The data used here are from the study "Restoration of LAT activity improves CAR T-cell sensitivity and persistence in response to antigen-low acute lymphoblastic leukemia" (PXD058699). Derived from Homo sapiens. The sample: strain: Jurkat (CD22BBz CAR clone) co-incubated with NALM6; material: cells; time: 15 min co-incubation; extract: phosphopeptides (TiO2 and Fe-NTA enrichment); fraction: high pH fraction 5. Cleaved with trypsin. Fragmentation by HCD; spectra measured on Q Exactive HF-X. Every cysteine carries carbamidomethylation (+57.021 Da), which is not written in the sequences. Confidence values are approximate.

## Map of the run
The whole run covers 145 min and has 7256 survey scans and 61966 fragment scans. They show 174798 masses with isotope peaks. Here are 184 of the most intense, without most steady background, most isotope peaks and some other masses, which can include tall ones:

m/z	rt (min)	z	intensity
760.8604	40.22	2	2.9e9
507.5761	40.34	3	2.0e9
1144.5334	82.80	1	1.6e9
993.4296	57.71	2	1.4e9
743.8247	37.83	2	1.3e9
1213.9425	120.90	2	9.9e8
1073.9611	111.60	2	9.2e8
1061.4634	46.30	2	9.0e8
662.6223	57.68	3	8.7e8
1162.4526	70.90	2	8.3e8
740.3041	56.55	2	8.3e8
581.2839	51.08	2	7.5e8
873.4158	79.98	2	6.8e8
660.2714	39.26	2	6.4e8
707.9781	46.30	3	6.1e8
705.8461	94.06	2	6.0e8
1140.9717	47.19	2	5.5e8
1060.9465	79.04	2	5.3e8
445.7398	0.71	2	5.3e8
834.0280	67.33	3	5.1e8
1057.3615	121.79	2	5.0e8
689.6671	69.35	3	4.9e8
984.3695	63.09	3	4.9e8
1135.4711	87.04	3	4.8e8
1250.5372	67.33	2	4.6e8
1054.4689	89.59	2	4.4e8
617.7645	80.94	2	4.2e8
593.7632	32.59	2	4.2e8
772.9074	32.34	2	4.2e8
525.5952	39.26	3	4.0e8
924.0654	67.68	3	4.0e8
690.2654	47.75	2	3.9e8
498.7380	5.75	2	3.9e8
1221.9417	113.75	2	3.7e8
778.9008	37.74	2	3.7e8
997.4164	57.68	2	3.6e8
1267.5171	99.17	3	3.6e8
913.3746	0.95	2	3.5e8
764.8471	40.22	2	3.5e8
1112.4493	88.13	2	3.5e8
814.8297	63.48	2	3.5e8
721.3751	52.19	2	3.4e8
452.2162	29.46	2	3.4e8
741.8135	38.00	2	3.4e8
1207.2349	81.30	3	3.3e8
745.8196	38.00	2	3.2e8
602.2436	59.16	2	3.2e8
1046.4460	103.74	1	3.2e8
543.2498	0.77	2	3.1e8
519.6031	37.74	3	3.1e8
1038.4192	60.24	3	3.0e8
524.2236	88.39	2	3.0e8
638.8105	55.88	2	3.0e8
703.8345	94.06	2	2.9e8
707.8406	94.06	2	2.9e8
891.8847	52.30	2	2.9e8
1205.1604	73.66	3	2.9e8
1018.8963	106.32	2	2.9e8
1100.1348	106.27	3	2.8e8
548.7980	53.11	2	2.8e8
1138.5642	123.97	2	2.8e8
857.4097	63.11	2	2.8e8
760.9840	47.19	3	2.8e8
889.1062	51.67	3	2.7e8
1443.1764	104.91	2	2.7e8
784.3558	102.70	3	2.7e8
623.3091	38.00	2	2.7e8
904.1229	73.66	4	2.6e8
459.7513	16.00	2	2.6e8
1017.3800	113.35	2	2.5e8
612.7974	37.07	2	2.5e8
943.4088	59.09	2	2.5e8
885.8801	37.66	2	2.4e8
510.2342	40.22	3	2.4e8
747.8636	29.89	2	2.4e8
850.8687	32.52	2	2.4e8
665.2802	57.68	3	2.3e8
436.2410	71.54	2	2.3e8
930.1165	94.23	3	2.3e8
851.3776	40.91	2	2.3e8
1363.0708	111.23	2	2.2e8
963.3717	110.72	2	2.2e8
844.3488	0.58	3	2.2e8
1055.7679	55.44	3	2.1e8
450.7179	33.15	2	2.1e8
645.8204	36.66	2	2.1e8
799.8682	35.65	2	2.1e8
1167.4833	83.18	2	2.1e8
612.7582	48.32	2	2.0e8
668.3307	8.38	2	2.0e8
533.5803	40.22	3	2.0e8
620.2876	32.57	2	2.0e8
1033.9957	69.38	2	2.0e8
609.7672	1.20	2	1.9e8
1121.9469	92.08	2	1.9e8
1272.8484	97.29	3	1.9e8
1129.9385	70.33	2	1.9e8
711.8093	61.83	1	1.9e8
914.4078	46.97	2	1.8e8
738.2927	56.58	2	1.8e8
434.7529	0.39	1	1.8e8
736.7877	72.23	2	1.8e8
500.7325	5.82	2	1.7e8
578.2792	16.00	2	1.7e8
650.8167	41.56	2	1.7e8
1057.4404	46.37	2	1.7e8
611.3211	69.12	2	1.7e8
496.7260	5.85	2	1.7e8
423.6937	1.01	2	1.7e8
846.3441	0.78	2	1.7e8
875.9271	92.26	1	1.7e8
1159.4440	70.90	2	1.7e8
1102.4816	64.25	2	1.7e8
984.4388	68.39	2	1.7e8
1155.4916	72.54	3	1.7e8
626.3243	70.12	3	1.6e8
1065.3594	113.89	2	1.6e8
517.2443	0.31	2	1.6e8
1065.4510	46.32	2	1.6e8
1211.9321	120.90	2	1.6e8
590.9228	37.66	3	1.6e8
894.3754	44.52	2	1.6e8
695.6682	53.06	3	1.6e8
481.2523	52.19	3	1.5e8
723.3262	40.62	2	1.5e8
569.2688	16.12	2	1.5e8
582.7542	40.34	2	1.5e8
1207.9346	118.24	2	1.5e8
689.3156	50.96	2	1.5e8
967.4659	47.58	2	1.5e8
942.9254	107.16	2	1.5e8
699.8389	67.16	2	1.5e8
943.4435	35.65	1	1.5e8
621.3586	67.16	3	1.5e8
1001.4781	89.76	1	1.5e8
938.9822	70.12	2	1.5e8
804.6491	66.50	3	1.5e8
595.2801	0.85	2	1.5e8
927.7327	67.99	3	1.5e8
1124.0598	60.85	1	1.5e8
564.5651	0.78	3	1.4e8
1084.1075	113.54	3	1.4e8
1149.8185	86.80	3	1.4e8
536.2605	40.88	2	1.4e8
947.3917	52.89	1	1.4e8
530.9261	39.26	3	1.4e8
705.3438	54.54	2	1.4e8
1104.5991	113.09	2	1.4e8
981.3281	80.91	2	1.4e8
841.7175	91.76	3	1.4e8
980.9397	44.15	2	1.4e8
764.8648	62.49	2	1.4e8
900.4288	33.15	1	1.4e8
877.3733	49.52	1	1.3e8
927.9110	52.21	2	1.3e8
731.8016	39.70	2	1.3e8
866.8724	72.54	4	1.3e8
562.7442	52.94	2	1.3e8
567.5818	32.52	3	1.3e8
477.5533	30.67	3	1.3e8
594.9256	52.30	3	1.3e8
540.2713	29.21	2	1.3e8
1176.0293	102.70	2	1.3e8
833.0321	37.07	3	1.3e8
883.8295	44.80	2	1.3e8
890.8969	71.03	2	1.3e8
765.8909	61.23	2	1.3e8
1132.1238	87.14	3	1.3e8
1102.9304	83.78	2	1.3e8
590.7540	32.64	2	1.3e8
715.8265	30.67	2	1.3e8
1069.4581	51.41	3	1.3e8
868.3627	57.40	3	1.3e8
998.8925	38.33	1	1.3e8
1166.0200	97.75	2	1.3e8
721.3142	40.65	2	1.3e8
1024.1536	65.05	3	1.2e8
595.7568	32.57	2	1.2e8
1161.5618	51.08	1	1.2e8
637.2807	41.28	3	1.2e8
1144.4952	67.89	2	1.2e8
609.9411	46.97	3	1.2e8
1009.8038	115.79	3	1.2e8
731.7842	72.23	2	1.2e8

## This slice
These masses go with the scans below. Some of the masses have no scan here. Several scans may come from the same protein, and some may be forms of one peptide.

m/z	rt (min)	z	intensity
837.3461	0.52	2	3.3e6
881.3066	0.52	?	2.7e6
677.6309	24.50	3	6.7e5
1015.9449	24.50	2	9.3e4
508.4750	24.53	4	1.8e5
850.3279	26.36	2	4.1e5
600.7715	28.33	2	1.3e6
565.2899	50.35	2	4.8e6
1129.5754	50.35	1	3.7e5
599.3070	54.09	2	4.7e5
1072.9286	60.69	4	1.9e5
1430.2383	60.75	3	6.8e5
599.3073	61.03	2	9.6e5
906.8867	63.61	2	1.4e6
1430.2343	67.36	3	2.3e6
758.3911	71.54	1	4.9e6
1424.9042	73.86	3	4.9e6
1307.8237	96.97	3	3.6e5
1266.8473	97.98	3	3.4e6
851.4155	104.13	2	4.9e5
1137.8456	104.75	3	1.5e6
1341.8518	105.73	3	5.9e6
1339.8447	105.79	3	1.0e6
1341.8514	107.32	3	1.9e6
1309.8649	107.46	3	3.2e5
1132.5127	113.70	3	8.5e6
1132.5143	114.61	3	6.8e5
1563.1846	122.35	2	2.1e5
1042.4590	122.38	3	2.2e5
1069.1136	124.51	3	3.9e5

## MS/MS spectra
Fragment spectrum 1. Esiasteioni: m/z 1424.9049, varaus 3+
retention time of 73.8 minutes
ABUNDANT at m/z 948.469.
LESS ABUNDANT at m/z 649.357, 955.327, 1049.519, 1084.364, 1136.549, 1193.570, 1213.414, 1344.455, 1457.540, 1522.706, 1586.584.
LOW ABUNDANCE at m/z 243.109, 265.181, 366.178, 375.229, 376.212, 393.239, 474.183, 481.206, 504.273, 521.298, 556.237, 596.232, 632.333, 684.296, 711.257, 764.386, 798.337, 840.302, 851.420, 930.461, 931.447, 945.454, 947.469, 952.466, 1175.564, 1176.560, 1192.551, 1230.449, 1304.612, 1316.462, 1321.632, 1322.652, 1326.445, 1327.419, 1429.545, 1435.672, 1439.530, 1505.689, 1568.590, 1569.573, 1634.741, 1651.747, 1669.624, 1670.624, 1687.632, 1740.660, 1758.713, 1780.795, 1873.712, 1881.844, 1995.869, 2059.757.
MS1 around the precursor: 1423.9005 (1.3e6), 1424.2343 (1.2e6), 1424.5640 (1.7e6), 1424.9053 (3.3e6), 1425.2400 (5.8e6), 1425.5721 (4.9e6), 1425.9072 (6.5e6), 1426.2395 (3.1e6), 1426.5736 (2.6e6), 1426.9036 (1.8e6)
Top candidate: DLHDDDEDEEMLETADGESMNTEESNQGSTPSDQQQNK[+4.0251] - very strong, 99%
From: Protein phosphatase inhibitor 2 (PPP1R2, P41236) (or a close relative)
Peaks accounted for:
int(NQ) 243.109
y(2) 265.181
b(3) 366.178
y(3)-H2O 375.229
y(3)-NH3 376.212
y(3) 393.239
int(NTEE) 474.183
b(4) 481.206
y(4)-NH3 504.273
y(4) 521.298
int(PSDQQ) 556.237
b(5) 596.232
y(5)-NH3 632.333
y(5) 649.357
int(PSDQQQ) 684.296
b(6) 711.257
y(6) 764.386
b(7) 840.302
y(7) 851.420
y(8)-H2O 930.461
y(8)-NH3 931.447
y(8) 948.469
b(8) 955.327
y(9) 1049.519
b(9) 1084.364
y(10) 1136.549
y(11)-H2O 1175.564
y(11)-H2O M+1 1176.560
y(11) 1193.570
b(10) 1213.414
y(12)-NH3 1304.612
a(11) 1316.462
y(12) 1321.632
b(11)-H2O 1326.445
b(11) 1344.455
a(12) 1429.545
y(13) 1435.672
b(12)-H2O 1439.530
b(12) 1457.540
y(14)-NH3 1505.689
y(14) 1522.706
b(13) 1586.584
y(15) 1651.747
b(14)-H2O 1669.624
b(14)-H2O M+1 1670.624
b(14) 1687.632
b(15)-H2O 1740.660
y(16) 1780.795
y(17) 1881.844
y(18) 1995.869
b(18) 2059.757

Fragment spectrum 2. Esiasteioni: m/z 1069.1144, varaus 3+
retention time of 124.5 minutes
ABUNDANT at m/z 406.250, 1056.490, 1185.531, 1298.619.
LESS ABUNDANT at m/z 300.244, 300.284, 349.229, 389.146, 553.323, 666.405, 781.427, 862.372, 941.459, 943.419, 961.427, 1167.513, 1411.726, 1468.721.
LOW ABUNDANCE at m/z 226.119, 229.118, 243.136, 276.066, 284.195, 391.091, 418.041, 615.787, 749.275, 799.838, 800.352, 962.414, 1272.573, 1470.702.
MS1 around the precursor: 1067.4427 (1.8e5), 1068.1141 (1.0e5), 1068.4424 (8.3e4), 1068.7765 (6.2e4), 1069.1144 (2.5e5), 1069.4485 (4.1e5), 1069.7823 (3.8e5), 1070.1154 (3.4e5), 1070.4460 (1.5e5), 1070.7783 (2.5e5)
Top candidate: ASSDLCDLVS[+79.9663]NQS[+79.9663]AEGLLEDCDLFGPAR[+6.0201] - strong, 95%
From: Zinc finger MYM-type protein 3 (ZMYM3, Q14202)
Peaks accounted for:
int(GPA) 226.119
int(DL) 229.118
int(LE) 243.136
int(CD) 276.066
int(GLL) 284.195
y(3) 349.229
int(DLC) 389.146
int(DCD) 391.091
y(4) 406.250
y(5) 553.323
y(6) 666.405
b(7) 749.275
y(7) 781.427
b(8) 862.372
y(8) 941.459
b(9)-H2O 943.419
b(9) 961.427
y(9) 1056.490
y(10)-H2O 1167.513
y(10) 1185.531
b(12)-H3PO4 1272.573
y(11) 1298.619
y(13) 1468.721

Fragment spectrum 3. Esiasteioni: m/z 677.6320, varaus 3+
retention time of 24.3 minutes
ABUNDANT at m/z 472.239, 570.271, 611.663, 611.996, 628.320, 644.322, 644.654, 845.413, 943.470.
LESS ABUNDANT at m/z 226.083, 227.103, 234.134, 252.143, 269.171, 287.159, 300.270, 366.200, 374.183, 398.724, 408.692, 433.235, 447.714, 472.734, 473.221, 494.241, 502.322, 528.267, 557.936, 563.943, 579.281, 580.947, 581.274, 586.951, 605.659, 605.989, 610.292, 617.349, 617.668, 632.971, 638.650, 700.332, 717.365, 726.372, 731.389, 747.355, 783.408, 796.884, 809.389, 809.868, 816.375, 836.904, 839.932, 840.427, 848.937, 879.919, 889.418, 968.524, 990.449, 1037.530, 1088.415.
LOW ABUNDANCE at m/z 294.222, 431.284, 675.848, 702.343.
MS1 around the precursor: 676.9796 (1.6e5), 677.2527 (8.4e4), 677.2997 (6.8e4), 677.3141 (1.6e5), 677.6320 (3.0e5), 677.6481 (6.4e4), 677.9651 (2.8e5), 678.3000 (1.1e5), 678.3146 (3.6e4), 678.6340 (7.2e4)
Top candidate: SSS[+79.9663]PCR[+6.0201]TPEPDNDAHLR[+6.0201] - strong, 85% or SS[+79.9663]SPCR[+6.0201]TPEPDNDAHLR[+6.0201] - very weak, 5% or S[+79.9663]SSPCR[+6.0201]TPEPDNDAHLR[+6.0201] - very weak, 5%
Localization is not certain.
From: Ubiquitin carboxyl-terminal hydrolase 20 (USP20, Q9Y2K6)
Peaks accounted for, assuming the first:
y(2) 294.222
y(6)^2+ 366.200
y(3) 431.284
y(8)^2+ 472.239
y(4) 502.322
y(14)^3+ 563.943
y(5) 617.349
y(6) 731.389
int(PCR[+6.0201]TPE) 747.355
y(13)^2+ 796.884
y(14)-NH3^2+ 836.904
y(14)^2+ 845.413
y(15)-H3PO4^2+ 879.919
y(8) 943.470
b(9)-H3PO4 990.449
b(9) 1088.415

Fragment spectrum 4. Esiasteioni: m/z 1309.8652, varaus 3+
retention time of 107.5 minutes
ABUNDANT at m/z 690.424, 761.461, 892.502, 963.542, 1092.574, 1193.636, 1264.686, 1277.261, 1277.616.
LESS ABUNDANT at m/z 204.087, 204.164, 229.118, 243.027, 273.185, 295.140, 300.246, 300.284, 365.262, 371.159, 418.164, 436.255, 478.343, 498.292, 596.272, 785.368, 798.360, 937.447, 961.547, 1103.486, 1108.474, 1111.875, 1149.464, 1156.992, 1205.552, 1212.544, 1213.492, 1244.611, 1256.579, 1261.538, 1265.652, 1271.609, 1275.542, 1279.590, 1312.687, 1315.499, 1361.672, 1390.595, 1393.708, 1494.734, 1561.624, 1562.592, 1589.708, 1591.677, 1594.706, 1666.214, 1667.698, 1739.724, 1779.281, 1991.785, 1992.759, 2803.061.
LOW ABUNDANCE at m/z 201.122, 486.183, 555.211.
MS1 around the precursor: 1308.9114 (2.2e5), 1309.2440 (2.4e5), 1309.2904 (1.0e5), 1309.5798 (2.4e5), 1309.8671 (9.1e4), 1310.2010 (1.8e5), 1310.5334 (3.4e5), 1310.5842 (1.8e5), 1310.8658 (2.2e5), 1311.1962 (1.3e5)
Top candidate: IDEPST[+79.9663]PYHSMMGDDEDACSDTEATEAMAPDILAR[+6.0201] - very weak, 30% or IDEPS[+79.9663]TPYHSMMGDDEDACSDTEATEAMAPDILAR[+6.0201] - very weak, 25% or IDEPSTPYHSMMGDDEDACS[+79.9663]DTEATEAMAPDILAR[+6.0201] - very weak, 20% or IDEPSTPYHS[+79.9663]MMGDDEDACSDTEATEAMAPDILAR[+6.0201] - very weak, 10%
Localization is not certain.
From: Protein phosphatase inhibitor 2 (PPP1R2, P41236)
Peaks accounted for, assuming the first:
a(2) 201.122
b(2) 229.118
y(3) 365.262
y(4) 478.343
y(6) 690.424
y(7) 761.461
y(8) 892.502
y(9) 963.542
y(10) 1092.574
y(11) 1193.636
y(12) 1264.686
y(13) 1393.708
y(14) 1494.734

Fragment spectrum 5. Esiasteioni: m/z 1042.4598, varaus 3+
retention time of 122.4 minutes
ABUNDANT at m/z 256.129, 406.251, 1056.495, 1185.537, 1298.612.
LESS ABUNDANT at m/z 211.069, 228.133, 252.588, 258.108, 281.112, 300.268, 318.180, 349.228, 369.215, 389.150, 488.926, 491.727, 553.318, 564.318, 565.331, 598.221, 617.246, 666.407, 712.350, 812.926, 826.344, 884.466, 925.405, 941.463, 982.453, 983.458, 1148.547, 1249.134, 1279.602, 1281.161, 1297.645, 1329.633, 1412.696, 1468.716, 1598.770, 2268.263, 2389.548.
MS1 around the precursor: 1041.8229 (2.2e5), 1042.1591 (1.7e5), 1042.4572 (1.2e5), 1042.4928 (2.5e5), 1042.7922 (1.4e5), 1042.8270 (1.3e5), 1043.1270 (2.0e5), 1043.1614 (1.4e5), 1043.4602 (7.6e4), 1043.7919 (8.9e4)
Top candidate: ASS[+79.9663]DLCDLVSNQSAEGLLEDCDLFGPAR[+6.0201] - weak, 45% or AS[+79.9663]SDLCDLVSNQSAEGLLEDCDLFGPAR[+6.0201] - very weak, 30% or ASSDLCDLVS[+79.9663]NQSAEGLLEDCDLFGPAR[+6.0201] - very weak, 10% or ASSDLCDLVSNQS[+79.9663]AEGLLEDCDLFGPAR[+6.0201] - very weak, 5%
Localization is not certain.
From: Zinc finger MYM-type protein 3 (ZMYM3, Q14202)
Peaks accounted for, assuming the first:
int(AEG) 258.108
int(LFG) 318.180
y(3) 349.228
int(DLC) 389.150
y(4) 406.251
y(5) 553.318
y(6) 666.407
y(8) 941.463
y(9) 1056.495
y(10) 1185.537
y(11) 1298.612
y(13) 1468.716

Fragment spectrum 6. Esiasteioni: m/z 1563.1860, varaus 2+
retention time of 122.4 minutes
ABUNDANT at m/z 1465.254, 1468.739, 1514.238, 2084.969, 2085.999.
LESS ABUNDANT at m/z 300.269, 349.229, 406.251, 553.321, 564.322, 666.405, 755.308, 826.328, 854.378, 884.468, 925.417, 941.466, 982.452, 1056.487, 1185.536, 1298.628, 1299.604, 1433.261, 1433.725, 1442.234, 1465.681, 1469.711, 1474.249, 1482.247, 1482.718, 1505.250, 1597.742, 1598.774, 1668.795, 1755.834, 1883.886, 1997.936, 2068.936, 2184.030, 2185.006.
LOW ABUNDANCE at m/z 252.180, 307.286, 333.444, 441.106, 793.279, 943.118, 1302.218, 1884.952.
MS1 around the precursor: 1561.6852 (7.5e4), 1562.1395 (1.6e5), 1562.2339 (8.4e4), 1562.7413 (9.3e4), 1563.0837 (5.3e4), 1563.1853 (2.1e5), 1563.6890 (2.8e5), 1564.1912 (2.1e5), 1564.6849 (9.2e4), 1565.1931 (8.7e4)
Compared with scan 2, this peptide measures about 79.96 Da lighter. Recurring here: that scan's y(4), y(5), y(6), y(8), y(9), y(10), y(11) and y(13).
Top candidate: AS[+79.9663]SDLCDLVSNQSAEGLLEDCDLFGPAR[+6.0201] - weak, 55% or ASS[+79.9663]DLCDLVSNQSAEGLLEDCDLFGPAR[+6.0201] - weak, 45%
Localization is not certain.
From: Zinc finger MYM-type protein 3 (ZMYM3, Q14202)
Peaks accounted for, assuming the first:
y(2) 252.180
y(3) 349.229
y(4) 406.251
b(4) 441.106
y(5) 553.321
y(6) 666.405
y(8) 941.466
y(9) 1056.487
y(10) 1185.536
y(11) 1298.628
y(13) 1468.739
y(14) 1597.742
y(15) 1668.795
y(16) 1755.834
y(17) 1883.886
y(18) 1997.936
y(19) 2084.969
y(20) 2184.030

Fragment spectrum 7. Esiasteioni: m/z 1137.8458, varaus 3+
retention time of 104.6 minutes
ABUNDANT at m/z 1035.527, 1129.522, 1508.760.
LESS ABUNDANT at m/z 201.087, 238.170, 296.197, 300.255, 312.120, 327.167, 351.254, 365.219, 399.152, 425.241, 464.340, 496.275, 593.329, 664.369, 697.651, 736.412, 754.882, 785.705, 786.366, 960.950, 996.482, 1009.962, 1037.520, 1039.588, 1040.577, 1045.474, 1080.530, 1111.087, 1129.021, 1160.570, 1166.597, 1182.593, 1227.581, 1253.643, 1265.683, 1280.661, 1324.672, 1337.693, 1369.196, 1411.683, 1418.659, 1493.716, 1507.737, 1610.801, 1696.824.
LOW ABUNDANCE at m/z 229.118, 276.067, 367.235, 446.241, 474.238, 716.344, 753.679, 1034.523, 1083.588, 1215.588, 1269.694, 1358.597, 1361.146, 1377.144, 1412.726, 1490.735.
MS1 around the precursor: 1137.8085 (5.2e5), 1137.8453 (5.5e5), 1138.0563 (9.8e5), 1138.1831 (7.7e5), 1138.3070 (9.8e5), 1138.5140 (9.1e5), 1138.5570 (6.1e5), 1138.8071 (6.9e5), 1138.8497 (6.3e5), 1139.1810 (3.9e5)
Top candidate: EAESCDCLQGFQLTHSLGGGT[+79.9663]GSGM[+15.9949]GTLLISK[+4.0251] - weak, 45% or EAESCDCLQGFQLTHSLGGGTGS[+79.9663]GM[+15.9949]GTLLISK[+4.0251] - very weak, 20% or EAESCDCLQGFQLTHSLGGGTGSGM[+15.9949]GT[+79.9663]LLISK[+4.0251] - very weak, 15% or something unlisted - very weak, 20%
Localization is not certain.
From: Tubulin beta chain (TUBB, P07437) (or a close relative), if the peptide is right
Peaks accounted for, assuming the first:
b(2) 201.087
y(2) 238.170
b(3)-H2O 312.120
y(3) 351.254
b(4)-H2O 399.152
y(4) 464.340
y(11) 1083.588
y(23)-H3PO4^2+ 1111.087
y(24)-NH3^2+ 1215.588
y(15)-H3PO4 1337.693
y(27)-H3PO4^2+ 1369.196
y(15)-NH3 1418.659

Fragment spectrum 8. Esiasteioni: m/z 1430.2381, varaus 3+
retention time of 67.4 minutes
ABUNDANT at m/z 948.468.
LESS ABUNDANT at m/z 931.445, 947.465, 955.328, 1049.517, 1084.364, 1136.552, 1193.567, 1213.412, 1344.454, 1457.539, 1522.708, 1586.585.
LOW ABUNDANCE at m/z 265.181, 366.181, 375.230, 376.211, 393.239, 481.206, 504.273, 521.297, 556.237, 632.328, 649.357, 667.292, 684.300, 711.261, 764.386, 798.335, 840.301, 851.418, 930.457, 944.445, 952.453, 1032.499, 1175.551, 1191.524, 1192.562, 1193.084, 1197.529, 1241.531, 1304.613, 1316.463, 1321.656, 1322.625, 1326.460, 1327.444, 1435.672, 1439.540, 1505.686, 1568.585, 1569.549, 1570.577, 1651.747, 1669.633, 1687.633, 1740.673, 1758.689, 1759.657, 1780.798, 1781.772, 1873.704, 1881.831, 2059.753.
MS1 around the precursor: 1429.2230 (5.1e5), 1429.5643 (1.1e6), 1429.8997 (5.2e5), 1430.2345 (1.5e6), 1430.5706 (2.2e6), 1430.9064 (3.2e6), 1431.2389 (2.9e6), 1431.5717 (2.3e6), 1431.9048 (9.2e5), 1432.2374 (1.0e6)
Relative to scan 1, the neutral mass is about 16.00 Da heavier. The peaks in common include scan 1's y(9), y(10), y(11), y(13), y(14), y(15), y(16) and y(17).
Top candidate: DLHDDDEDEEMLETADGESM[+15.9949]NTEESNQGSTPSDQQQNK[+4.0251] - very strong, 99%
From: Protein phosphatase inhibitor 2 (PPP1R2, P41236) (or a close relative)
Peaks accounted for:
y(2) 265.181
b(3) 366.181
y(3)-H2O 375.230
y(3)-NH3 376.211
y(3) 393.239
b(4) 481.206
y(4)-NH3 504.273
y(4) 521.297
int(PSDQQ) 556.237
y(5)-NH3 632.328
y(5) 649.357
int(PSDQQQ) 684.300
b(6) 711.261
y(6) 764.386
b(7) 840.301
y(7) 851.418
y(8)-H2O 930.457
y(8)-NH3 931.445
y(8) 948.468
b(8) 955.328
y(9)-NH3 1032.499
y(9) 1049.517
b(9) 1084.364
y(10) 1136.552
y(11)-H2O 1175.551
y(11) 1193.567
b(10) 1213.412
y(12)-NH3 1304.613
a(11) 1316.463
b(11)-H2O 1326.460
b(11) 1344.454
y(13) 1435.672
b(12)-H2O 1439.540
b(12) 1457.539
y(14)-NH3 1505.686
y(14) 1522.708
b(13)-H2O 1568.585
b(13) 1586.585
y(15) 1651.747
b(14)-H2O 1669.633
b(14) 1687.633
b(15)-H2O 1740.673
b(15) 1758.689
y(16) 1780.798
b(16) 1873.704
y(17) 1881.831
b(18) 2059.753

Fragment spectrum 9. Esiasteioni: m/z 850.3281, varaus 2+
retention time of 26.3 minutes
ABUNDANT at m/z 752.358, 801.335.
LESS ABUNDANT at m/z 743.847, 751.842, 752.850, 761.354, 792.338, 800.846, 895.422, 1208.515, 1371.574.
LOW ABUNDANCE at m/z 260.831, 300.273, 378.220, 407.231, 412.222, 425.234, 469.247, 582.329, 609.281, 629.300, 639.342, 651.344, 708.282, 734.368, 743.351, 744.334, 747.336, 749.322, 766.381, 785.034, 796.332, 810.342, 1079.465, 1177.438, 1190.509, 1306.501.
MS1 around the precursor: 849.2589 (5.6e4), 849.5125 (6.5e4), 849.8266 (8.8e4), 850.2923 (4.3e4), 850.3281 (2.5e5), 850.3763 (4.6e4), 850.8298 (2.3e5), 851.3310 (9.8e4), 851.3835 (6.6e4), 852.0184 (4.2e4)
Top candidate: K[+4.0251]YES[+79.9663]DEDS[+79.9663]LGSSGR[+6.0201] - very strong, 99%
From: Eukaryotic elongation factor 2 kinase (EEF2K, O00418)
Peaks accounted for:
y(4) 412.222
b(3) 425.234
y(5) 469.247
y(6) 582.329
b(5)-H3PO4 609.281
y(7)-H3PO4 651.344
y(7) 749.322
y(8)-H3PO4 766.381
precursor-H3PO4^2+ 801.335
y(9)-H3PO4 895.422
y(11)-H3PO4 1177.438
y(12)-H3PO4 1306.501

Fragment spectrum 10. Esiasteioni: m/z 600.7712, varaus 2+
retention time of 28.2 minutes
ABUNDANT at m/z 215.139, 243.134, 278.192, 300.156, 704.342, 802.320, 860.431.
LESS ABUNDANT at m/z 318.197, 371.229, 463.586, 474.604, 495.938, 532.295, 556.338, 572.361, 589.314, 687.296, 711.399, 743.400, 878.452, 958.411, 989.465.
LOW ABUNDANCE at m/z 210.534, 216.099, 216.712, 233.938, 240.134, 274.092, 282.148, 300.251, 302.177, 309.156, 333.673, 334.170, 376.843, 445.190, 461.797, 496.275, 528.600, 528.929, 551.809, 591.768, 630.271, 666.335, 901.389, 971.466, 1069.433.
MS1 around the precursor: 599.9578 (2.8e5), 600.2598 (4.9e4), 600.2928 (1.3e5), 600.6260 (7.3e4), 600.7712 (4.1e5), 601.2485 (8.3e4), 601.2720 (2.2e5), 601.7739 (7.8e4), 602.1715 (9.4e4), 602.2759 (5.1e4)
Top candidate: LEGVDGGQS[+79.9663]PR[+6.0201] - very strong, 99%
From: Eukaryotic elongation factor 2 kinase (EEF2K, O00418)
Peaks accounted for:
a(2) 215.139
b(2) 243.134
y(2) 278.192
b(3)-H2O 282.148
b(3) 300.156
y(3) 445.190
y(5)-H3PO4 532.295
y(6)-H3PO4 589.314
precursor-H2O^2+ 591.768
y(5) 630.271
y(6) 687.296
y(7)-H3PO4 704.342
y(7) 802.320
y(9)-H3PO4 860.431
y(8) 901.389
y(9) 958.411
y(10)-H2O 1069.433

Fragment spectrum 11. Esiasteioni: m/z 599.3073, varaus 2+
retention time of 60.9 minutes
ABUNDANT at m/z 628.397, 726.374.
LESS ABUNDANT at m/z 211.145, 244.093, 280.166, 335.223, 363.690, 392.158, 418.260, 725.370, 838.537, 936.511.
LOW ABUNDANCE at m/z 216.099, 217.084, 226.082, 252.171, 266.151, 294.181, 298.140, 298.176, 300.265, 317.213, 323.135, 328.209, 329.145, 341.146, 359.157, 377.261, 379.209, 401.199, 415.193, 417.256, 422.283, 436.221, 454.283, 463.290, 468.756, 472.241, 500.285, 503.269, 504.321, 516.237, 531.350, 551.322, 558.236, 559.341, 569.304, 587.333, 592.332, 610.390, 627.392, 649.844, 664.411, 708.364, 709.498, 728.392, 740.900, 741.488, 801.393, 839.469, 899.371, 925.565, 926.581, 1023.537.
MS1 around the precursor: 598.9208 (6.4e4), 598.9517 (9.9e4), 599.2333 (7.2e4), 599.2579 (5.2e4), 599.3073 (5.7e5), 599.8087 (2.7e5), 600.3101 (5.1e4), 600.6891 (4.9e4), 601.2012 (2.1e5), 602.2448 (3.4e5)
Top candidate: SSSPIPLT[+79.9663]PSK[+4.0251] - strong, 85% or SSSPIPLTPS[+79.9663]K[+4.0251] - very weak, 10%
Localization is not certain.
From: MSL complex subunit 3 (MSL3, Q8N5Y2)
Peaks accounted for, assuming the first:
int(PI) 211.145
b(3)-H2O 244.093
int(SPI-H2O) 280.166
int(SPI) 298.176
y(3)-H2O 317.213
y(3) 335.223
b(4)-H2O 341.146
b(4) 359.157
y(6)^2+ 363.690
int(PLT[+79.9663]) 392.158
y(4)-H3PO4 418.260
y(9)-H3PO4^2+ 463.290
y(8)^2+ 468.756
b(5) 472.241
y(9)-H2O^2+ 503.269
y(4) 516.237
y(6)-H3PO4 628.397
y(6)-H2O 708.364
y(6) 726.374
y(7)-H3PO4 741.488
y(8)-H3PO4 838.537
y(9)-H3PO4 925.565
y(8) 936.511
y(9) 1023.537

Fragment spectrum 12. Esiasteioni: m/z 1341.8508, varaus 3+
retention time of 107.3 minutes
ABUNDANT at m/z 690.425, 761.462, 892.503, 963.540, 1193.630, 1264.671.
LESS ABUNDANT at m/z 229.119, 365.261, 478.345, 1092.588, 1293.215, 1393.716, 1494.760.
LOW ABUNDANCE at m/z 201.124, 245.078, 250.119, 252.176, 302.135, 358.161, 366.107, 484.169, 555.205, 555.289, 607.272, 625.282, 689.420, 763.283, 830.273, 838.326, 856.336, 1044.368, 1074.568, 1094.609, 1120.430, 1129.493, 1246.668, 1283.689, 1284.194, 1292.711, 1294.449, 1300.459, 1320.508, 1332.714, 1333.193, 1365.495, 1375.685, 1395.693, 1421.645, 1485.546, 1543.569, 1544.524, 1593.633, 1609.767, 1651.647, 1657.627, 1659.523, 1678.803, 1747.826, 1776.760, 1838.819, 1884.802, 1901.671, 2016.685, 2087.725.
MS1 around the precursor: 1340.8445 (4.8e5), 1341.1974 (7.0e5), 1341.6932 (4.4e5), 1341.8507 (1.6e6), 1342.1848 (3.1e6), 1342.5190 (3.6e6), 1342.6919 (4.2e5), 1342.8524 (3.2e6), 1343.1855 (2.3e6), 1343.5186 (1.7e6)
Top candidate: IDEPSTPY[+79.9663]HSMM[+15.9949]GDDEDACS[+79.9663]DTEATEAMAPDILAR[+6.0201] - moderate, 65% or IDEPST[+79.9663]PYHSMM[+15.9949]GDDEDACS[+79.9663]DTEATEAMAPDILAR[+6.0201] - very weak, 10% or IDEPS[+79.9663]TPYHSMM[+15.9949]GDDEDACS[+79.9663]DTEATEAMAPDILAR[+6.0201] - very weak, 10% or IDEPS[+79.9663]TPYHSM[+15.9949]MGDDEDACS[+79.9663]DTEATEAMAPDILAR[+6.0201] - very weak, 5%
Localization is not certain.
From: Protein phosphatase inhibitor 2 (PPP1R2, P41236)
Peaks accounted for, assuming the first:
a(2) 201.124
b(2) 229.119
int(DE) 245.078
y(2) 252.176
int(TEA) 302.135
b(3) 358.161
y(3) 365.261
y(4) 478.345
b(6)-H2O 625.282
y(6) 690.425
y(7) 761.462
int(PSTPY[+79.9663]H) 763.283
y(8) 892.503
y(9) 963.540
b(18)^2+ 1044.368
y(10)-H2O 1074.568
y(10) 1092.588
b(9) 1120.430
y(11) 1193.630
y(12)-H2O 1246.668
y(12) 1264.671
b(11)-H2O 1320.508
y(13) 1393.716
b(12) 1485.546
y(14) 1494.760
y(16)-H3PO4 1678.803
b(16) 1901.671
b(17) 2016.685
b(18) 2087.725

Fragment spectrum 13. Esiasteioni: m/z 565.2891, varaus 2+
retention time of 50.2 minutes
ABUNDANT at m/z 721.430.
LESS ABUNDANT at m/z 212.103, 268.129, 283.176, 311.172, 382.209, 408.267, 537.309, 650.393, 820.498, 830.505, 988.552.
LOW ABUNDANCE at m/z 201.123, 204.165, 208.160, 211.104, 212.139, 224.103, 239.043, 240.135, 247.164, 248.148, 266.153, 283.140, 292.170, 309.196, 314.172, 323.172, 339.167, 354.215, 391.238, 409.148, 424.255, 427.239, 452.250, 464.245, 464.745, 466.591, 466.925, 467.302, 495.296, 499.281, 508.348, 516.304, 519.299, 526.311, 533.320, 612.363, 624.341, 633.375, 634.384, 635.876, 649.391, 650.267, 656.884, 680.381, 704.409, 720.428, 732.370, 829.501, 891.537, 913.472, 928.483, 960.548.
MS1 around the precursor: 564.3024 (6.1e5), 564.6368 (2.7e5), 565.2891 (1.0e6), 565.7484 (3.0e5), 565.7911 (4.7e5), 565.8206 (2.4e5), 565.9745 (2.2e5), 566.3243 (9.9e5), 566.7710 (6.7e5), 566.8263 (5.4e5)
Top candidate: AS[+79.9663]AVALEVQR[+6.0201] - very strong, 99%
From: Eukaryotic elongation factor 2 kinase (EEF2K, O00418)
Peaks accounted for:
b(3)-H3PO4 212.103
b(2) 239.043
y(2)-NH3 292.170
y(2) 309.196
b(4)-H3PO4 311.172
int(ALE) 314.172
b(5)-H3PO4 382.209
y(3)-NH3 391.238
y(3) 408.267
b(4) 409.148
b(6)-H3PO4 495.296
precursor-H3PO4^2+ 516.304
y(4)-H2O 519.299
y(4) 537.309
b(7)-H3PO4 624.341
y(5) 650.393
y(6)-NH3 704.409
y(6) 721.430
y(7) 820.498
y(8) 891.537
y(9)-H3PO4 960.548

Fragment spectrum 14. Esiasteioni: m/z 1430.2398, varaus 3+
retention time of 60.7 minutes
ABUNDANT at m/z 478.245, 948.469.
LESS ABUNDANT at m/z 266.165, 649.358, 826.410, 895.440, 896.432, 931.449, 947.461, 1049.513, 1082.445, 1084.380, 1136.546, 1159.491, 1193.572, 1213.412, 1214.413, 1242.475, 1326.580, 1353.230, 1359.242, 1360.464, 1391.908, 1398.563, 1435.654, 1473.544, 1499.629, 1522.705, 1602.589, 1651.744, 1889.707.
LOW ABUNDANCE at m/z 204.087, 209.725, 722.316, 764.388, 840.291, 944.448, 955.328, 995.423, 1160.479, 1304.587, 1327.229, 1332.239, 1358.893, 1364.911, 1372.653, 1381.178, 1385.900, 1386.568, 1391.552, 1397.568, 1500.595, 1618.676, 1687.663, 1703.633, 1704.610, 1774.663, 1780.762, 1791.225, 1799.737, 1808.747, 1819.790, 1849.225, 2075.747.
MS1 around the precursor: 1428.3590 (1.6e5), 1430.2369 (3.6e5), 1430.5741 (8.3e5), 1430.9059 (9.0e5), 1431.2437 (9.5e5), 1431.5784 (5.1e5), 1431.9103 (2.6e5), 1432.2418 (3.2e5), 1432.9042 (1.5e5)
Same precursor as scan 8, but 7 min earlier. A modification may sit on another residue here, which would move the fragments between the two sites. Shared peaks include that scan's y(8), y(9), y(10), y(11), y(13), y(14), y(15) and y(16).
Top candidate: DLHDDDEDEEM[+15.9949]LETADGESMNTEESNQGSTPSDQQQNK[+4.0251] - very strong, 99%
From: Protein phosphatase inhibitor 2 (PPP1R2, P41236) (or a close relative)
Peaks accounted for:
y(5) 649.358
y(6) 764.388
b(7) 840.291
y(8)-NH3 931.449
y(8) 948.469
b(8) 955.328
y(9) 1049.513
b(9) 1084.380
y(10) 1136.546
y(11) 1193.572
b(10) 1213.412
b(10) M+1 1214.413
y(12)-NH3 1304.587
b(11) 1360.464
y(13) 1435.654
b(12) 1473.544
y(14) 1522.705
b(13) 1602.589
y(15) 1651.744
b(14) 1703.633
b(15) 1774.663
y(16) 1780.762
b(16) 1889.707
b(18) 2075.747

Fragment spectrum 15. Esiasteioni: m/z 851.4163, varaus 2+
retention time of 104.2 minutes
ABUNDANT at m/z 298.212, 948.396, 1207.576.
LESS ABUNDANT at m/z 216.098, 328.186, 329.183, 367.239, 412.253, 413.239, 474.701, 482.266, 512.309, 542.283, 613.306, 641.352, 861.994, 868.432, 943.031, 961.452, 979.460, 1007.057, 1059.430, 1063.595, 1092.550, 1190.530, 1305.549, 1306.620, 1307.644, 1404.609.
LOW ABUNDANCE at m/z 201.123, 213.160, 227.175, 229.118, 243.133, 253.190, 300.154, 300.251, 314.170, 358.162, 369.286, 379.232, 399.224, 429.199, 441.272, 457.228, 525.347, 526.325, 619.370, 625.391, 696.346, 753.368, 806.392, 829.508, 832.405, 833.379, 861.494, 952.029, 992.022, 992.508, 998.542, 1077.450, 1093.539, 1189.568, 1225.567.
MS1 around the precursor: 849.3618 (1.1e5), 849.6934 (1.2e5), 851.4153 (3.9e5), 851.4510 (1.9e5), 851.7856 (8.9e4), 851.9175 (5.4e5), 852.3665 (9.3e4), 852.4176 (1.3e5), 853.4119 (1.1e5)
Top candidate: AILVDLEPGT[+79.9663]MDSVR[+6.0201] - very strong, 99%
From: Tubulin beta chain (TUBB, P07437) (or a close relative)
Peaks accounted for:
int(DL-CO) 201.123
int(LV) 213.160
int(IL) 227.175
int(DL) 229.118
int(LE) 243.133
b(3) 298.212
int(LVD) 328.186
int(DLE) 358.162
y(3) 367.239
int(ILVD) 441.272
int(VDLE) 457.228
y(8)^2+ 474.701
y(4) 482.266
b(5) 512.309
y(5) 613.306
b(6) 625.391
y(6)-H3PO4 696.346
y(7)-H3PO4 753.368
y(8) 948.396
y(9)-H3PO4 979.460
y(9)-H2O 1059.430
y(10)-H3PO4 1092.550
y(10) 1190.530
y(11)-H3PO4 1207.576
y(11) 1305.549
y(12) 1404.609

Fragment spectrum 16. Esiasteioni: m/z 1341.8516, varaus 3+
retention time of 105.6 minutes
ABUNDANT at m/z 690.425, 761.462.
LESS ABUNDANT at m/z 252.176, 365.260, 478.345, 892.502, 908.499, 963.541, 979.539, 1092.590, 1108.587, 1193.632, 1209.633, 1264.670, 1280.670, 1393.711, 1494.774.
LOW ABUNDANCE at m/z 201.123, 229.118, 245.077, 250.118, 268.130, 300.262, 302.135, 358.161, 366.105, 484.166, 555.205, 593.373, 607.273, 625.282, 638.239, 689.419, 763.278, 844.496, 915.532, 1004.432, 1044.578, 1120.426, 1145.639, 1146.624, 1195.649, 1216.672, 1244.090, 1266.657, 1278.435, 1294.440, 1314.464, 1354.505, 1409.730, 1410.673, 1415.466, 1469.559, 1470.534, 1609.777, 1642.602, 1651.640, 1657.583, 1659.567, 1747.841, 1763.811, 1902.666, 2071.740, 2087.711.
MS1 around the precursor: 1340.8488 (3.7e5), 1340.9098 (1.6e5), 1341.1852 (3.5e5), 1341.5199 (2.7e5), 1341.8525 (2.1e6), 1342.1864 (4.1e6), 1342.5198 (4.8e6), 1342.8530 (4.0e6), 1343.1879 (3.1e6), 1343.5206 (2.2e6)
Top candidate: IDEPSTPY[+79.9663]HSM[+15.9949]MGDDEDACS[+79.9663]DTEATEAMAPDILAR[+6.0201] - weak, 40% or IDEPST[+79.9663]PYHSM[+15.9949]MGDDEDACS[+79.9663]DTEATEAMAPDILAR[+6.0201] - very weak, 25% or IDEPS[+79.9663]TPYHSM[+15.9949]MGDDEDACS[+79.9663]DTEATEAMAPDILAR[+6.0201] - very weak, 20% or IDEPSTPYHS[+79.9663]M[+15.9949]MGDDEDACS[+79.9663]DTEATEAMAPDILAR[+6.0201] - very weak, 10%
Localization is not certain.
From: Protein phosphatase inhibitor 2 (PPP1R2, P41236)
Peaks accounted for, assuming the first:
a(2) 201.123
b(2) 229.118
int(DE) 245.077
y(2) 252.176
int(TEA) 302.135
b(3) 358.161
y(3) 365.260
y(4) 478.345
y(5) 593.373
b(6)-H2O 625.282
y(6) 690.425
y(7) 761.462
int(PSTPY[+79.9663]H) 763.278
y(8) 892.502
y(9) 963.541
y(18)^2+ 1004.432
y(10) 1092.590
b(9) 1120.426
y(11) 1193.632
y(12) 1264.670
b(11) 1354.505
y(13) 1393.711
y(15) 1609.777
y(28)^2+ 1642.602
b(14) 1657.583
b(18) 2087.711

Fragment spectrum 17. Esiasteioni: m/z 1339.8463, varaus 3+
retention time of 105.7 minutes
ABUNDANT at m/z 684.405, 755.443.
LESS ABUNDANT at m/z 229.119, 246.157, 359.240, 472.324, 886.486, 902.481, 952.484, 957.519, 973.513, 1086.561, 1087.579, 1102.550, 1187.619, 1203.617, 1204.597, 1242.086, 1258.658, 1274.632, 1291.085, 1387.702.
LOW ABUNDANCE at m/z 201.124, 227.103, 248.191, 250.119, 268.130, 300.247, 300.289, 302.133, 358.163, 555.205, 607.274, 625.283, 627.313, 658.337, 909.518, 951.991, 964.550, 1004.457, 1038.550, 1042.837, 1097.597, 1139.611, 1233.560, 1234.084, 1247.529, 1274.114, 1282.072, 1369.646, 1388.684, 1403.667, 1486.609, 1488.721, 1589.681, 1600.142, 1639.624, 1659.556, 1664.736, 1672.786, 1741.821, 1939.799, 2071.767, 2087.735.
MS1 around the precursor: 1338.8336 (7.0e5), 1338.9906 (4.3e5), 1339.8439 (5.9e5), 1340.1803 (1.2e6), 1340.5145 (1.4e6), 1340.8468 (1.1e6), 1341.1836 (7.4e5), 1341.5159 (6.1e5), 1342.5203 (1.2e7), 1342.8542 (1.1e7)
Top candidate: IDEPST[+79.9663]PYHSM[+15.9949]MGDDEDACS[+79.9663]DTEATEAMAPDILAR - very weak, 25% or IDEPS[+79.9663]TPYHSM[+15.9949]MGDDEDACS[+79.9663]DTEATEAMAPDILAR - very weak, 20% or IDEPS[+79.9663]TPYHSMM[+15.9949]GDDEDACS[+79.9663]DTEATEAMAPDILAR - very weak, 20% or IDEPSTPYHS[+79.9663]M[+15.9949]MGDDEDACS[+79.9663]DTEATEAMAPDILAR - very weak, 15% or something unlisted - very weak, 20%
Localization is not certain.
From: Protein phosphatase inhibitor 2 (PPP1R2, P41236), if the peptide is right
Peaks accounted for, assuming the first:
a(2) 201.124
int(EP) 227.103
b(2) 229.119
y(2) 246.157
int(TEA) 302.133
b(3) 358.163
y(3) 359.240
y(4) 472.324
b(6)-H3PO4 625.283
y(6) 684.405
y(7) 755.443
y(8) 886.486
y(9) 957.519
y(10) 1086.561
y(11) 1187.619
y(12) 1258.658
y(13) 1387.702
y(14) 1488.721
y(29)-NH3^2+ 1639.624
y(16)-H3PO4 1672.786
b(18) 2087.735

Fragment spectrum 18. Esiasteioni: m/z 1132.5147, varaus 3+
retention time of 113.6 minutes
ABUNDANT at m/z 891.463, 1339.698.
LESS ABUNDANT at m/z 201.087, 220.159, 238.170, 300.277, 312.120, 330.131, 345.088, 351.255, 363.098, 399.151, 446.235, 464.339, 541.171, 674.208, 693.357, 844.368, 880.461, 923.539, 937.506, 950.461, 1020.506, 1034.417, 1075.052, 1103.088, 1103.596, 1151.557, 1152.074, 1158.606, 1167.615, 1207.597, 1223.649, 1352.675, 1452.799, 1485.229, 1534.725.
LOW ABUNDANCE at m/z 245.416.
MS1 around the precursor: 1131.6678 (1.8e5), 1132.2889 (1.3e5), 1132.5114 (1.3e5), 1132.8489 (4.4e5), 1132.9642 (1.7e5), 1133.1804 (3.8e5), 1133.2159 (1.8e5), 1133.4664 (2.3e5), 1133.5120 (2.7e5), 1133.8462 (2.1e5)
Top candidate: EAESCDCLQGFQLT[+79.9663]HSLGGGTGSGMGTLLISK[+4.0251] - weak, 50% or EAESCDCLQGFQLTHS[+79.9663]LGGGTGSGMGTLLISK[+4.0251] - very weak, 25% or something unlisted - very weak, 25%
Localization is not certain.
From: Tubulin beta chain (TUBB, P07437) (or a close relative), if the peptide is right
Peaks accounted for, assuming the first:
b(2) 201.087
y(2)-H2O 220.159
y(2) 238.170
b(3)-H2O 312.120
b(3) 330.131
int(SCD-H2O) 345.088
y(3) 351.255
int(SCD) 363.098
b(4)-H2O 399.151
y(4) 464.339
b(6)-H2O 674.208
y(19)-H3PO4^2+ 880.461
y(9) 923.539
y(23)-H3PO4^2+ 1103.088
y(23)-H3PO4^2+ M+1 1103.596
y(23)^2+ 1152.074
y(24)-NH3^2+ 1207.597
y(25)-H3PO4^2+ 1223.649
y(15) 1339.698
y(26)^2+ 1352.675
y(16) 1452.799

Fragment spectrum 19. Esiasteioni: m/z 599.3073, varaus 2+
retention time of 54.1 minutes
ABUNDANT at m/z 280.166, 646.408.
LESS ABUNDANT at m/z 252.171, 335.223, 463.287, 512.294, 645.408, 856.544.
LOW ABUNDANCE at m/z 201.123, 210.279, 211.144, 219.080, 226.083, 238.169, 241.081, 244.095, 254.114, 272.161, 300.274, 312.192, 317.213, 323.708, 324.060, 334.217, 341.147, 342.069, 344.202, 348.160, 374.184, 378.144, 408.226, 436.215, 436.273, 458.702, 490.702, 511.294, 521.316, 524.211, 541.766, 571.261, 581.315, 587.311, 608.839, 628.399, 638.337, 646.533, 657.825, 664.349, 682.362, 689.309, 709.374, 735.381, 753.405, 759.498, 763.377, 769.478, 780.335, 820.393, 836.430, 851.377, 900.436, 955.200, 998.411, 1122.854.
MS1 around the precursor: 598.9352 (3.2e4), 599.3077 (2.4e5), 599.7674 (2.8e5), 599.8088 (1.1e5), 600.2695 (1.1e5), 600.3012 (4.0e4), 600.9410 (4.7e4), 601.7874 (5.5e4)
Top candidate: SSS[+79.9663]PIPLTPSK[+4.0251] - strong, 95%
From: MSL complex subunit 3 (MSL3, Q8N5Y2)
Peaks accounted for:
int(PI) 211.144
y(2) 238.169
b(3)-H3PO4 244.095
int(PLT) 312.192
y(3)-H2O 317.213
y(6)^2+ 323.708
b(3)-H2O 324.060
y(3) 335.223
b(4)-H3PO4 341.147
b(3) 342.069
int(S[+79.9663]PI) 378.144
y(4) 436.273
y(9)-H3PO4^2+ 463.287
y(6)-H2O 628.399
y(6) 646.408
y(7) 759.498
y(8) 856.544

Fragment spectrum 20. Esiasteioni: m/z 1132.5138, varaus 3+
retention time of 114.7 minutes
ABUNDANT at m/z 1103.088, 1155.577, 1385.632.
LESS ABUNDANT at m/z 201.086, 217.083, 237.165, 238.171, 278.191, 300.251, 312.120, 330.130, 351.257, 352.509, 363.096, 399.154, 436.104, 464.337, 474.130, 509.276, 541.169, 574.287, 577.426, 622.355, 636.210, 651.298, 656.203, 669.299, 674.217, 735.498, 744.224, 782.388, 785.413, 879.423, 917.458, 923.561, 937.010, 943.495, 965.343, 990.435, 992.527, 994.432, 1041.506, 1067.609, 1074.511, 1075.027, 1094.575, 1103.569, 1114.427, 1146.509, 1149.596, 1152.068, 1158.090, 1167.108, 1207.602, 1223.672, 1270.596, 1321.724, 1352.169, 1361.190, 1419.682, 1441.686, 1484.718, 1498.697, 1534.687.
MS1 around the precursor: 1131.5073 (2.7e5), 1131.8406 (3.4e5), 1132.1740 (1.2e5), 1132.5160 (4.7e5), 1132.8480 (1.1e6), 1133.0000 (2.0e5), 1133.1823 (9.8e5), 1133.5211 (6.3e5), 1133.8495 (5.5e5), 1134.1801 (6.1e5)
Top candidate: EAESCDCLQGFQLTHSLGGGT[+79.9663]GSGMGTLLISK[+4.0251] - moderate, 75% or EAESCDCLQGFQLTHSLGGGTGS[+79.9663]GMGTLLISK[+4.0251] - very weak, 5% or EAESCDCLQGFQLTHSLGGGT[+79.9663]GSGMGTLLLSK[+4.0251] - very weak, 5% or something unlisted - very weak, 15%
From: Tubulin beta chain (TUBB, P07437) (or a close relative)
Peaks accounted for, assuming the first:
b(2) 201.086
int(ES) 217.083
y(2) 238.171
b(3)-H2O 312.120
b(3) 330.130
y(3) 351.257
int(SCD) 363.096
b(4)-H2O 399.154
y(4) 464.337
y(5) 577.426
b(6)-H2O 674.217
y(7) 735.498
y(9) 923.561
y(20)-H3PO4^2+ 937.010
b(8) 965.343
y(21)-NH3^2+ 1041.506
y(11) 1067.609
y(23)-H3PO4^2+ 1103.088
y(23)^2+ 1152.068
y(24)-H3PO4^2+ 1167.108
y(24)-NH3^2+ 1207.602
y(25)-H3PO4^2+ 1223.672
y(15)-H3PO4 1321.724
y(27)-H3PO4^2+ 1361.190
y(15) 1419.682
y(29)-H3PO4^2+ 1484.718

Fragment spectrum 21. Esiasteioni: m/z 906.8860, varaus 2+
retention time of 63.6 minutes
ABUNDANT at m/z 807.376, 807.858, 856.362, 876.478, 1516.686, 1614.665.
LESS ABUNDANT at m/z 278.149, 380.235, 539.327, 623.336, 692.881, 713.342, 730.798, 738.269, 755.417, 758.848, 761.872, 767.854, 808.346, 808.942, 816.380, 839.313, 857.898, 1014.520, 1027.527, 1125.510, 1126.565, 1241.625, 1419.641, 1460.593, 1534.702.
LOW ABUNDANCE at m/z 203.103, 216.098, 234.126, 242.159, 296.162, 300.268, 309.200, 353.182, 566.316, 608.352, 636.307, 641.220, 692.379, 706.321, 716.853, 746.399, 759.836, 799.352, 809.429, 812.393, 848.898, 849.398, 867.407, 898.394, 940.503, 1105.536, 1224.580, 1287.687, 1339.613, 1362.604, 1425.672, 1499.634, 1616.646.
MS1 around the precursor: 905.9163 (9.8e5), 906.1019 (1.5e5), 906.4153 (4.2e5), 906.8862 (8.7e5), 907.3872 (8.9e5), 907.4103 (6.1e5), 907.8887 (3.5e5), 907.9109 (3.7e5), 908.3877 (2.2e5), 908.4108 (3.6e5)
Top candidate: TPPGPCCS[+79.9663]PGVGWAQR[+6.0201] - very strong, 99%
From: Cytoplasmic tRNA 2-thiolation protein 2 (CTU2, Q2VPK5)
Peaks accounted for:
b(3)-H2O 278.149
b(3) 296.162
y(2) 309.200
b(4) 353.182
y(3) 380.235
y(4) 566.316
y(5) 623.336
y(12)^2+ 730.798
y(14)-H3PO4^2+ 758.848
y(15)-H3PO4^2+ 807.376
b(8)-H3PO4 839.313
y(15)^2+ 856.362
precursor-H3PO4^2+ 857.898
y(8) 876.478
y(10)-H3PO4 1105.536
y(12)-H3PO4 1362.604
y(13)-H3PO4 1419.641
y(12) 1460.593
y(14)-H3PO4 1516.686
y(14) 1614.665

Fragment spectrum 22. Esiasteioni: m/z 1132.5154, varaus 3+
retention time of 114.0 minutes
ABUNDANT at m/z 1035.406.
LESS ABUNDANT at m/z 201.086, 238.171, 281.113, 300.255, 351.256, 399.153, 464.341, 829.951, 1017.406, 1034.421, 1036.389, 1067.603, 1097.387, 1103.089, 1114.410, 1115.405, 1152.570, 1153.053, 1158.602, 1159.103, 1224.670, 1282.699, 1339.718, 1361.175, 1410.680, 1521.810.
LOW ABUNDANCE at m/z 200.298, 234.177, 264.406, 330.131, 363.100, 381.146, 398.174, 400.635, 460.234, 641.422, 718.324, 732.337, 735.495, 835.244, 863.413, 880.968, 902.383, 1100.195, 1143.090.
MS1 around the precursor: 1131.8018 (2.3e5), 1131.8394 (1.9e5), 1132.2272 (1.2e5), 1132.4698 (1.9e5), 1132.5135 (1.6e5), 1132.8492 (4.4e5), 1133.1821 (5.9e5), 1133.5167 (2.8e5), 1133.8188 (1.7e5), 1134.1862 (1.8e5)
Top candidate: EAESCDCLQGFQLTHS[+79.9663]LGGGTGSGMGTLLISK[+4.0251] - strong, 85% or something unlisted - very weak, 15%
From: Tubulin beta chain (TUBB, P07437) (or a close relative)
Peaks accounted for:
b(2) 201.086
y(2) 238.171
b(3) 330.131
y(3) 351.256
int(SCD) 363.100
b(4)-H2O 399.153
y(4) 464.341
y(7) 735.495
y(18)-H3PO4^2+ 829.951
y(11) 1067.603
y(23)-H3PO4^2+ 1103.089
y(14) 1282.699
y(15) 1339.718
y(27)-H3PO4^2+ 1361.175
y(17)-H3PO4 1521.810

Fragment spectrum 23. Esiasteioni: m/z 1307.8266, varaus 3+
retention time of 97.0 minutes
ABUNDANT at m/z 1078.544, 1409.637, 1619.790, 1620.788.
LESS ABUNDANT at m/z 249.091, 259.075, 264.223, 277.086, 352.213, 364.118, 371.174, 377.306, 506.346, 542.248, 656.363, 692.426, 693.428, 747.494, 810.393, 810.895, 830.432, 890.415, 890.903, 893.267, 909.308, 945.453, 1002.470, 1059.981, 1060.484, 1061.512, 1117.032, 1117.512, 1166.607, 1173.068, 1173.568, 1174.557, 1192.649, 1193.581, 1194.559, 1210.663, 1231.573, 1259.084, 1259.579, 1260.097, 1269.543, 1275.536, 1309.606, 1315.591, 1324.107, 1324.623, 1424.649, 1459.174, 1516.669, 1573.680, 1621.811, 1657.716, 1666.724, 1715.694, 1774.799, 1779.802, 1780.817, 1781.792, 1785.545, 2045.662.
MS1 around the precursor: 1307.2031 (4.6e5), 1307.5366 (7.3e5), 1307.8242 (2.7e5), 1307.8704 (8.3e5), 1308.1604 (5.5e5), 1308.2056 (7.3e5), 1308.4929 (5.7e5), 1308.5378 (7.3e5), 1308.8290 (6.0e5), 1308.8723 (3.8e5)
Top candidate: AGHDGDS[+79.9663]DGDS[+79.9663]DDEEGYFICPITDDPSSNQNVNSK[+4.0251] - weak, 50% or AGHDGDS[+79.9663]DGDSDDEEGY[+79.9663]FICPITDDPSSNQNVNSK[+4.0251] - very weak, 5% or something unlisted - weak, 45%
Localization is not certain.
From: Eukaryotic elongation factor 2 kinase (EEF2K, O00418), if the peptide is right
Peaks accounted for, assuming the first:
y(3) 352.213
int(ICP) 371.174
int(PITDD) 542.248
y(15)^2+ 810.393
y(15)^2+ M+1 810.895
y(16)^2+ 890.415
b(10)-H3PO4 909.308
y(10)-NH3 1061.512
y(10) 1078.544
y(11) 1193.581
y(22)^2+ 1259.579
y(13) 1409.637
y(15) 1619.790
y(15) M+1 1620.788
y(16) 1779.802
y(16) M+1 1780.817

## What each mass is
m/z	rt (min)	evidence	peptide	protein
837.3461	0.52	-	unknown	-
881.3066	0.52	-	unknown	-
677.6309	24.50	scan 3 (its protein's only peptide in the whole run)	SSS[+79.9663]PCR[+6.0201]TPEPDNDAHLR[+6.0201] (site uncertain)	USP20 (rests on one peptide)
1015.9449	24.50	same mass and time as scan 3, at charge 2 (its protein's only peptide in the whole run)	SSS[+79.9663]PCR[+6.0201]TPEPDNDAHLR[+6.0201] (site uncertain)	USP20 (rests on one peptide)
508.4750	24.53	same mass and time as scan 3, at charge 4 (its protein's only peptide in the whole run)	SSS[+79.9663]PCR[+6.0201]TPEPDNDAHLR[+6.0201] (site uncertain)	USP20 (rests on one peptide)
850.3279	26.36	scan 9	K[+4.0251]YES[+79.9663]DEDS[+79.9663]LGSSGR[+6.0201]	EEF2K
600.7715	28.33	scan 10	LEGVDGGQS[+79.9663]PR[+6.0201]	EEF2K
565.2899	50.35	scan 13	AS[+79.9663]AVALEVQR[+6.0201]	EEF2K
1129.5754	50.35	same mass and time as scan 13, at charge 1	AS[+79.9663]AVALEVQR[+6.0201]	EEF2K
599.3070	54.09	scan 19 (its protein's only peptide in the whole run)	SSS[+79.9663]PIPLTPSK[+4.0251]	MSL3 (rests on one peptide)
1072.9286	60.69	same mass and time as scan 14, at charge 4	DLHDDDEDEEM[+15.9949]LETADGESMNTEESNQGSTPSDQQQNK[+4.0251]	PPP1R2 (or a close relative)
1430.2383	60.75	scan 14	DLHDDDEDEEM[+15.9949]LETADGESMNTEESNQGSTPSDQQQNK[+4.0251]	PPP1R2 (or a close relative)
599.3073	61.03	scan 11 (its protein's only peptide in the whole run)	SSSPIPLT[+79.9663]PSK[+4.0251] (site uncertain)	MSL3 (rests on one peptide)
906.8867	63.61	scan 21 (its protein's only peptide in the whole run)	TPPGPCCS[+79.9663]PGVGWAQR[+6.0201]	CTU2 (rests on one peptide)
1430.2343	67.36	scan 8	DLHDDDEDEEMLETADGESM[+15.9949]NTEESNQGSTPSDQQQNK[+4.0251]	PPP1R2 (or a close relative)
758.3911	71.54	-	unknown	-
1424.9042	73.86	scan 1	DLHDDDEDEEMLETADGESMNTEESNQGSTPSDQQQNK[+4.0251]	PPP1R2 (or a close relative)
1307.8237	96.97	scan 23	AGHDGDS[+79.9663]DGDS[+79.9663]DDEEGYFICPITDDPSSNQNVNSK[+4.0251] (uncertain)	EEF2K, if the peptide is right
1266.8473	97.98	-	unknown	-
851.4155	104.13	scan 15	AILVDLEPGT[+79.9663]MDSVR[+6.0201]	TUBB (or a close relative)
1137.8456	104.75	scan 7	EAESCDCLQGFQLTHSLGGGT[+79.9663]GSGM[+15.9949]GTLLISK[+4.0251] (only a guess)	TUBB (or a close relative), if the peptide is right
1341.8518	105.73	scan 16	IDEPSTPY[+79.9663]HSM[+15.9949]MGDDEDACS[+79.9663]DTEATEAMAPDILAR[+6.0201] (site uncertain)	PPP1R2
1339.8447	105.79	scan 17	IDEPST[+79.9663]PYHSM[+15.9949]MGDDEDACS[+79.9663]DTEATEAMAPDILAR (only a guess)	PPP1R2, if the peptide is right
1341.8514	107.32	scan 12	IDEPSTPY[+79.9663]HSMM[+15.9949]GDDEDACS[+79.9663]DTEATEAMAPDILAR[+6.0201] (site uncertain)	PPP1R2
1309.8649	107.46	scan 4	IDEPST[+79.9663]PYHSMMGDDEDACSDTEATEAMAPDILAR[+6.0201] (site uncertain)	PPP1R2
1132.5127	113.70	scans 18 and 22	EAESCDCLQGFQLTHS[+79.9663]LGGGTGSGMGTLLISK[+4.0251]	TUBB (or a close relative)
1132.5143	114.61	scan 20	EAESCDCLQGFQLTHSLGGGT[+79.9663]GSGMGTLLISK[+4.0251] (site uncertain)	TUBB (or a close relative)
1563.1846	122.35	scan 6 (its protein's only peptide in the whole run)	AS[+79.9663]SDLCDLVSNQSAEGLLEDCDLFGPAR[+6.0201] (site uncertain)	ZMYM3 (rests on one peptide)
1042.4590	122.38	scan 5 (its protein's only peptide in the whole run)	ASS[+79.9663]DLCDLVSNQSAEGLLEDCDLFGPAR[+6.0201] (site uncertain)	ZMYM3 (rests on one peptide)
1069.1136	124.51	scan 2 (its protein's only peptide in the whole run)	ASSDLCDLVS[+79.9663]NQS[+79.9663]AEGLLEDCDLFGPAR[+6.0201]	ZMYM3 (rests on one peptide)

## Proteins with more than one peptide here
- Scans 1, 4, 8, 12, 14 and 16: 2 peptides of Protein phosphatase inhibitor 2 (PPP1R2, P41236). These scans cover residues 68-102 and 164-201 of its 205 residues. 1 of the peptides could also come from a close relative. Scan 17 may belong here too.
- Scans 9, 10 and 13: 3 peptides of Eukaryotic elongation factor 2 kinase (EEF2K, O00418). These scans cover residues 10-20, 467-480 and 499-508 of its 725 residues. Scan 23 may belong here too.
- Scans 15, 20 and 22: 2 peptides of Tubulin beta chain (TUBB, P07437). These scans cover residues 63-77 and 123-154 of its 444 residues. Each could also come from a close relative. Scans 7 and 18 may belong here too.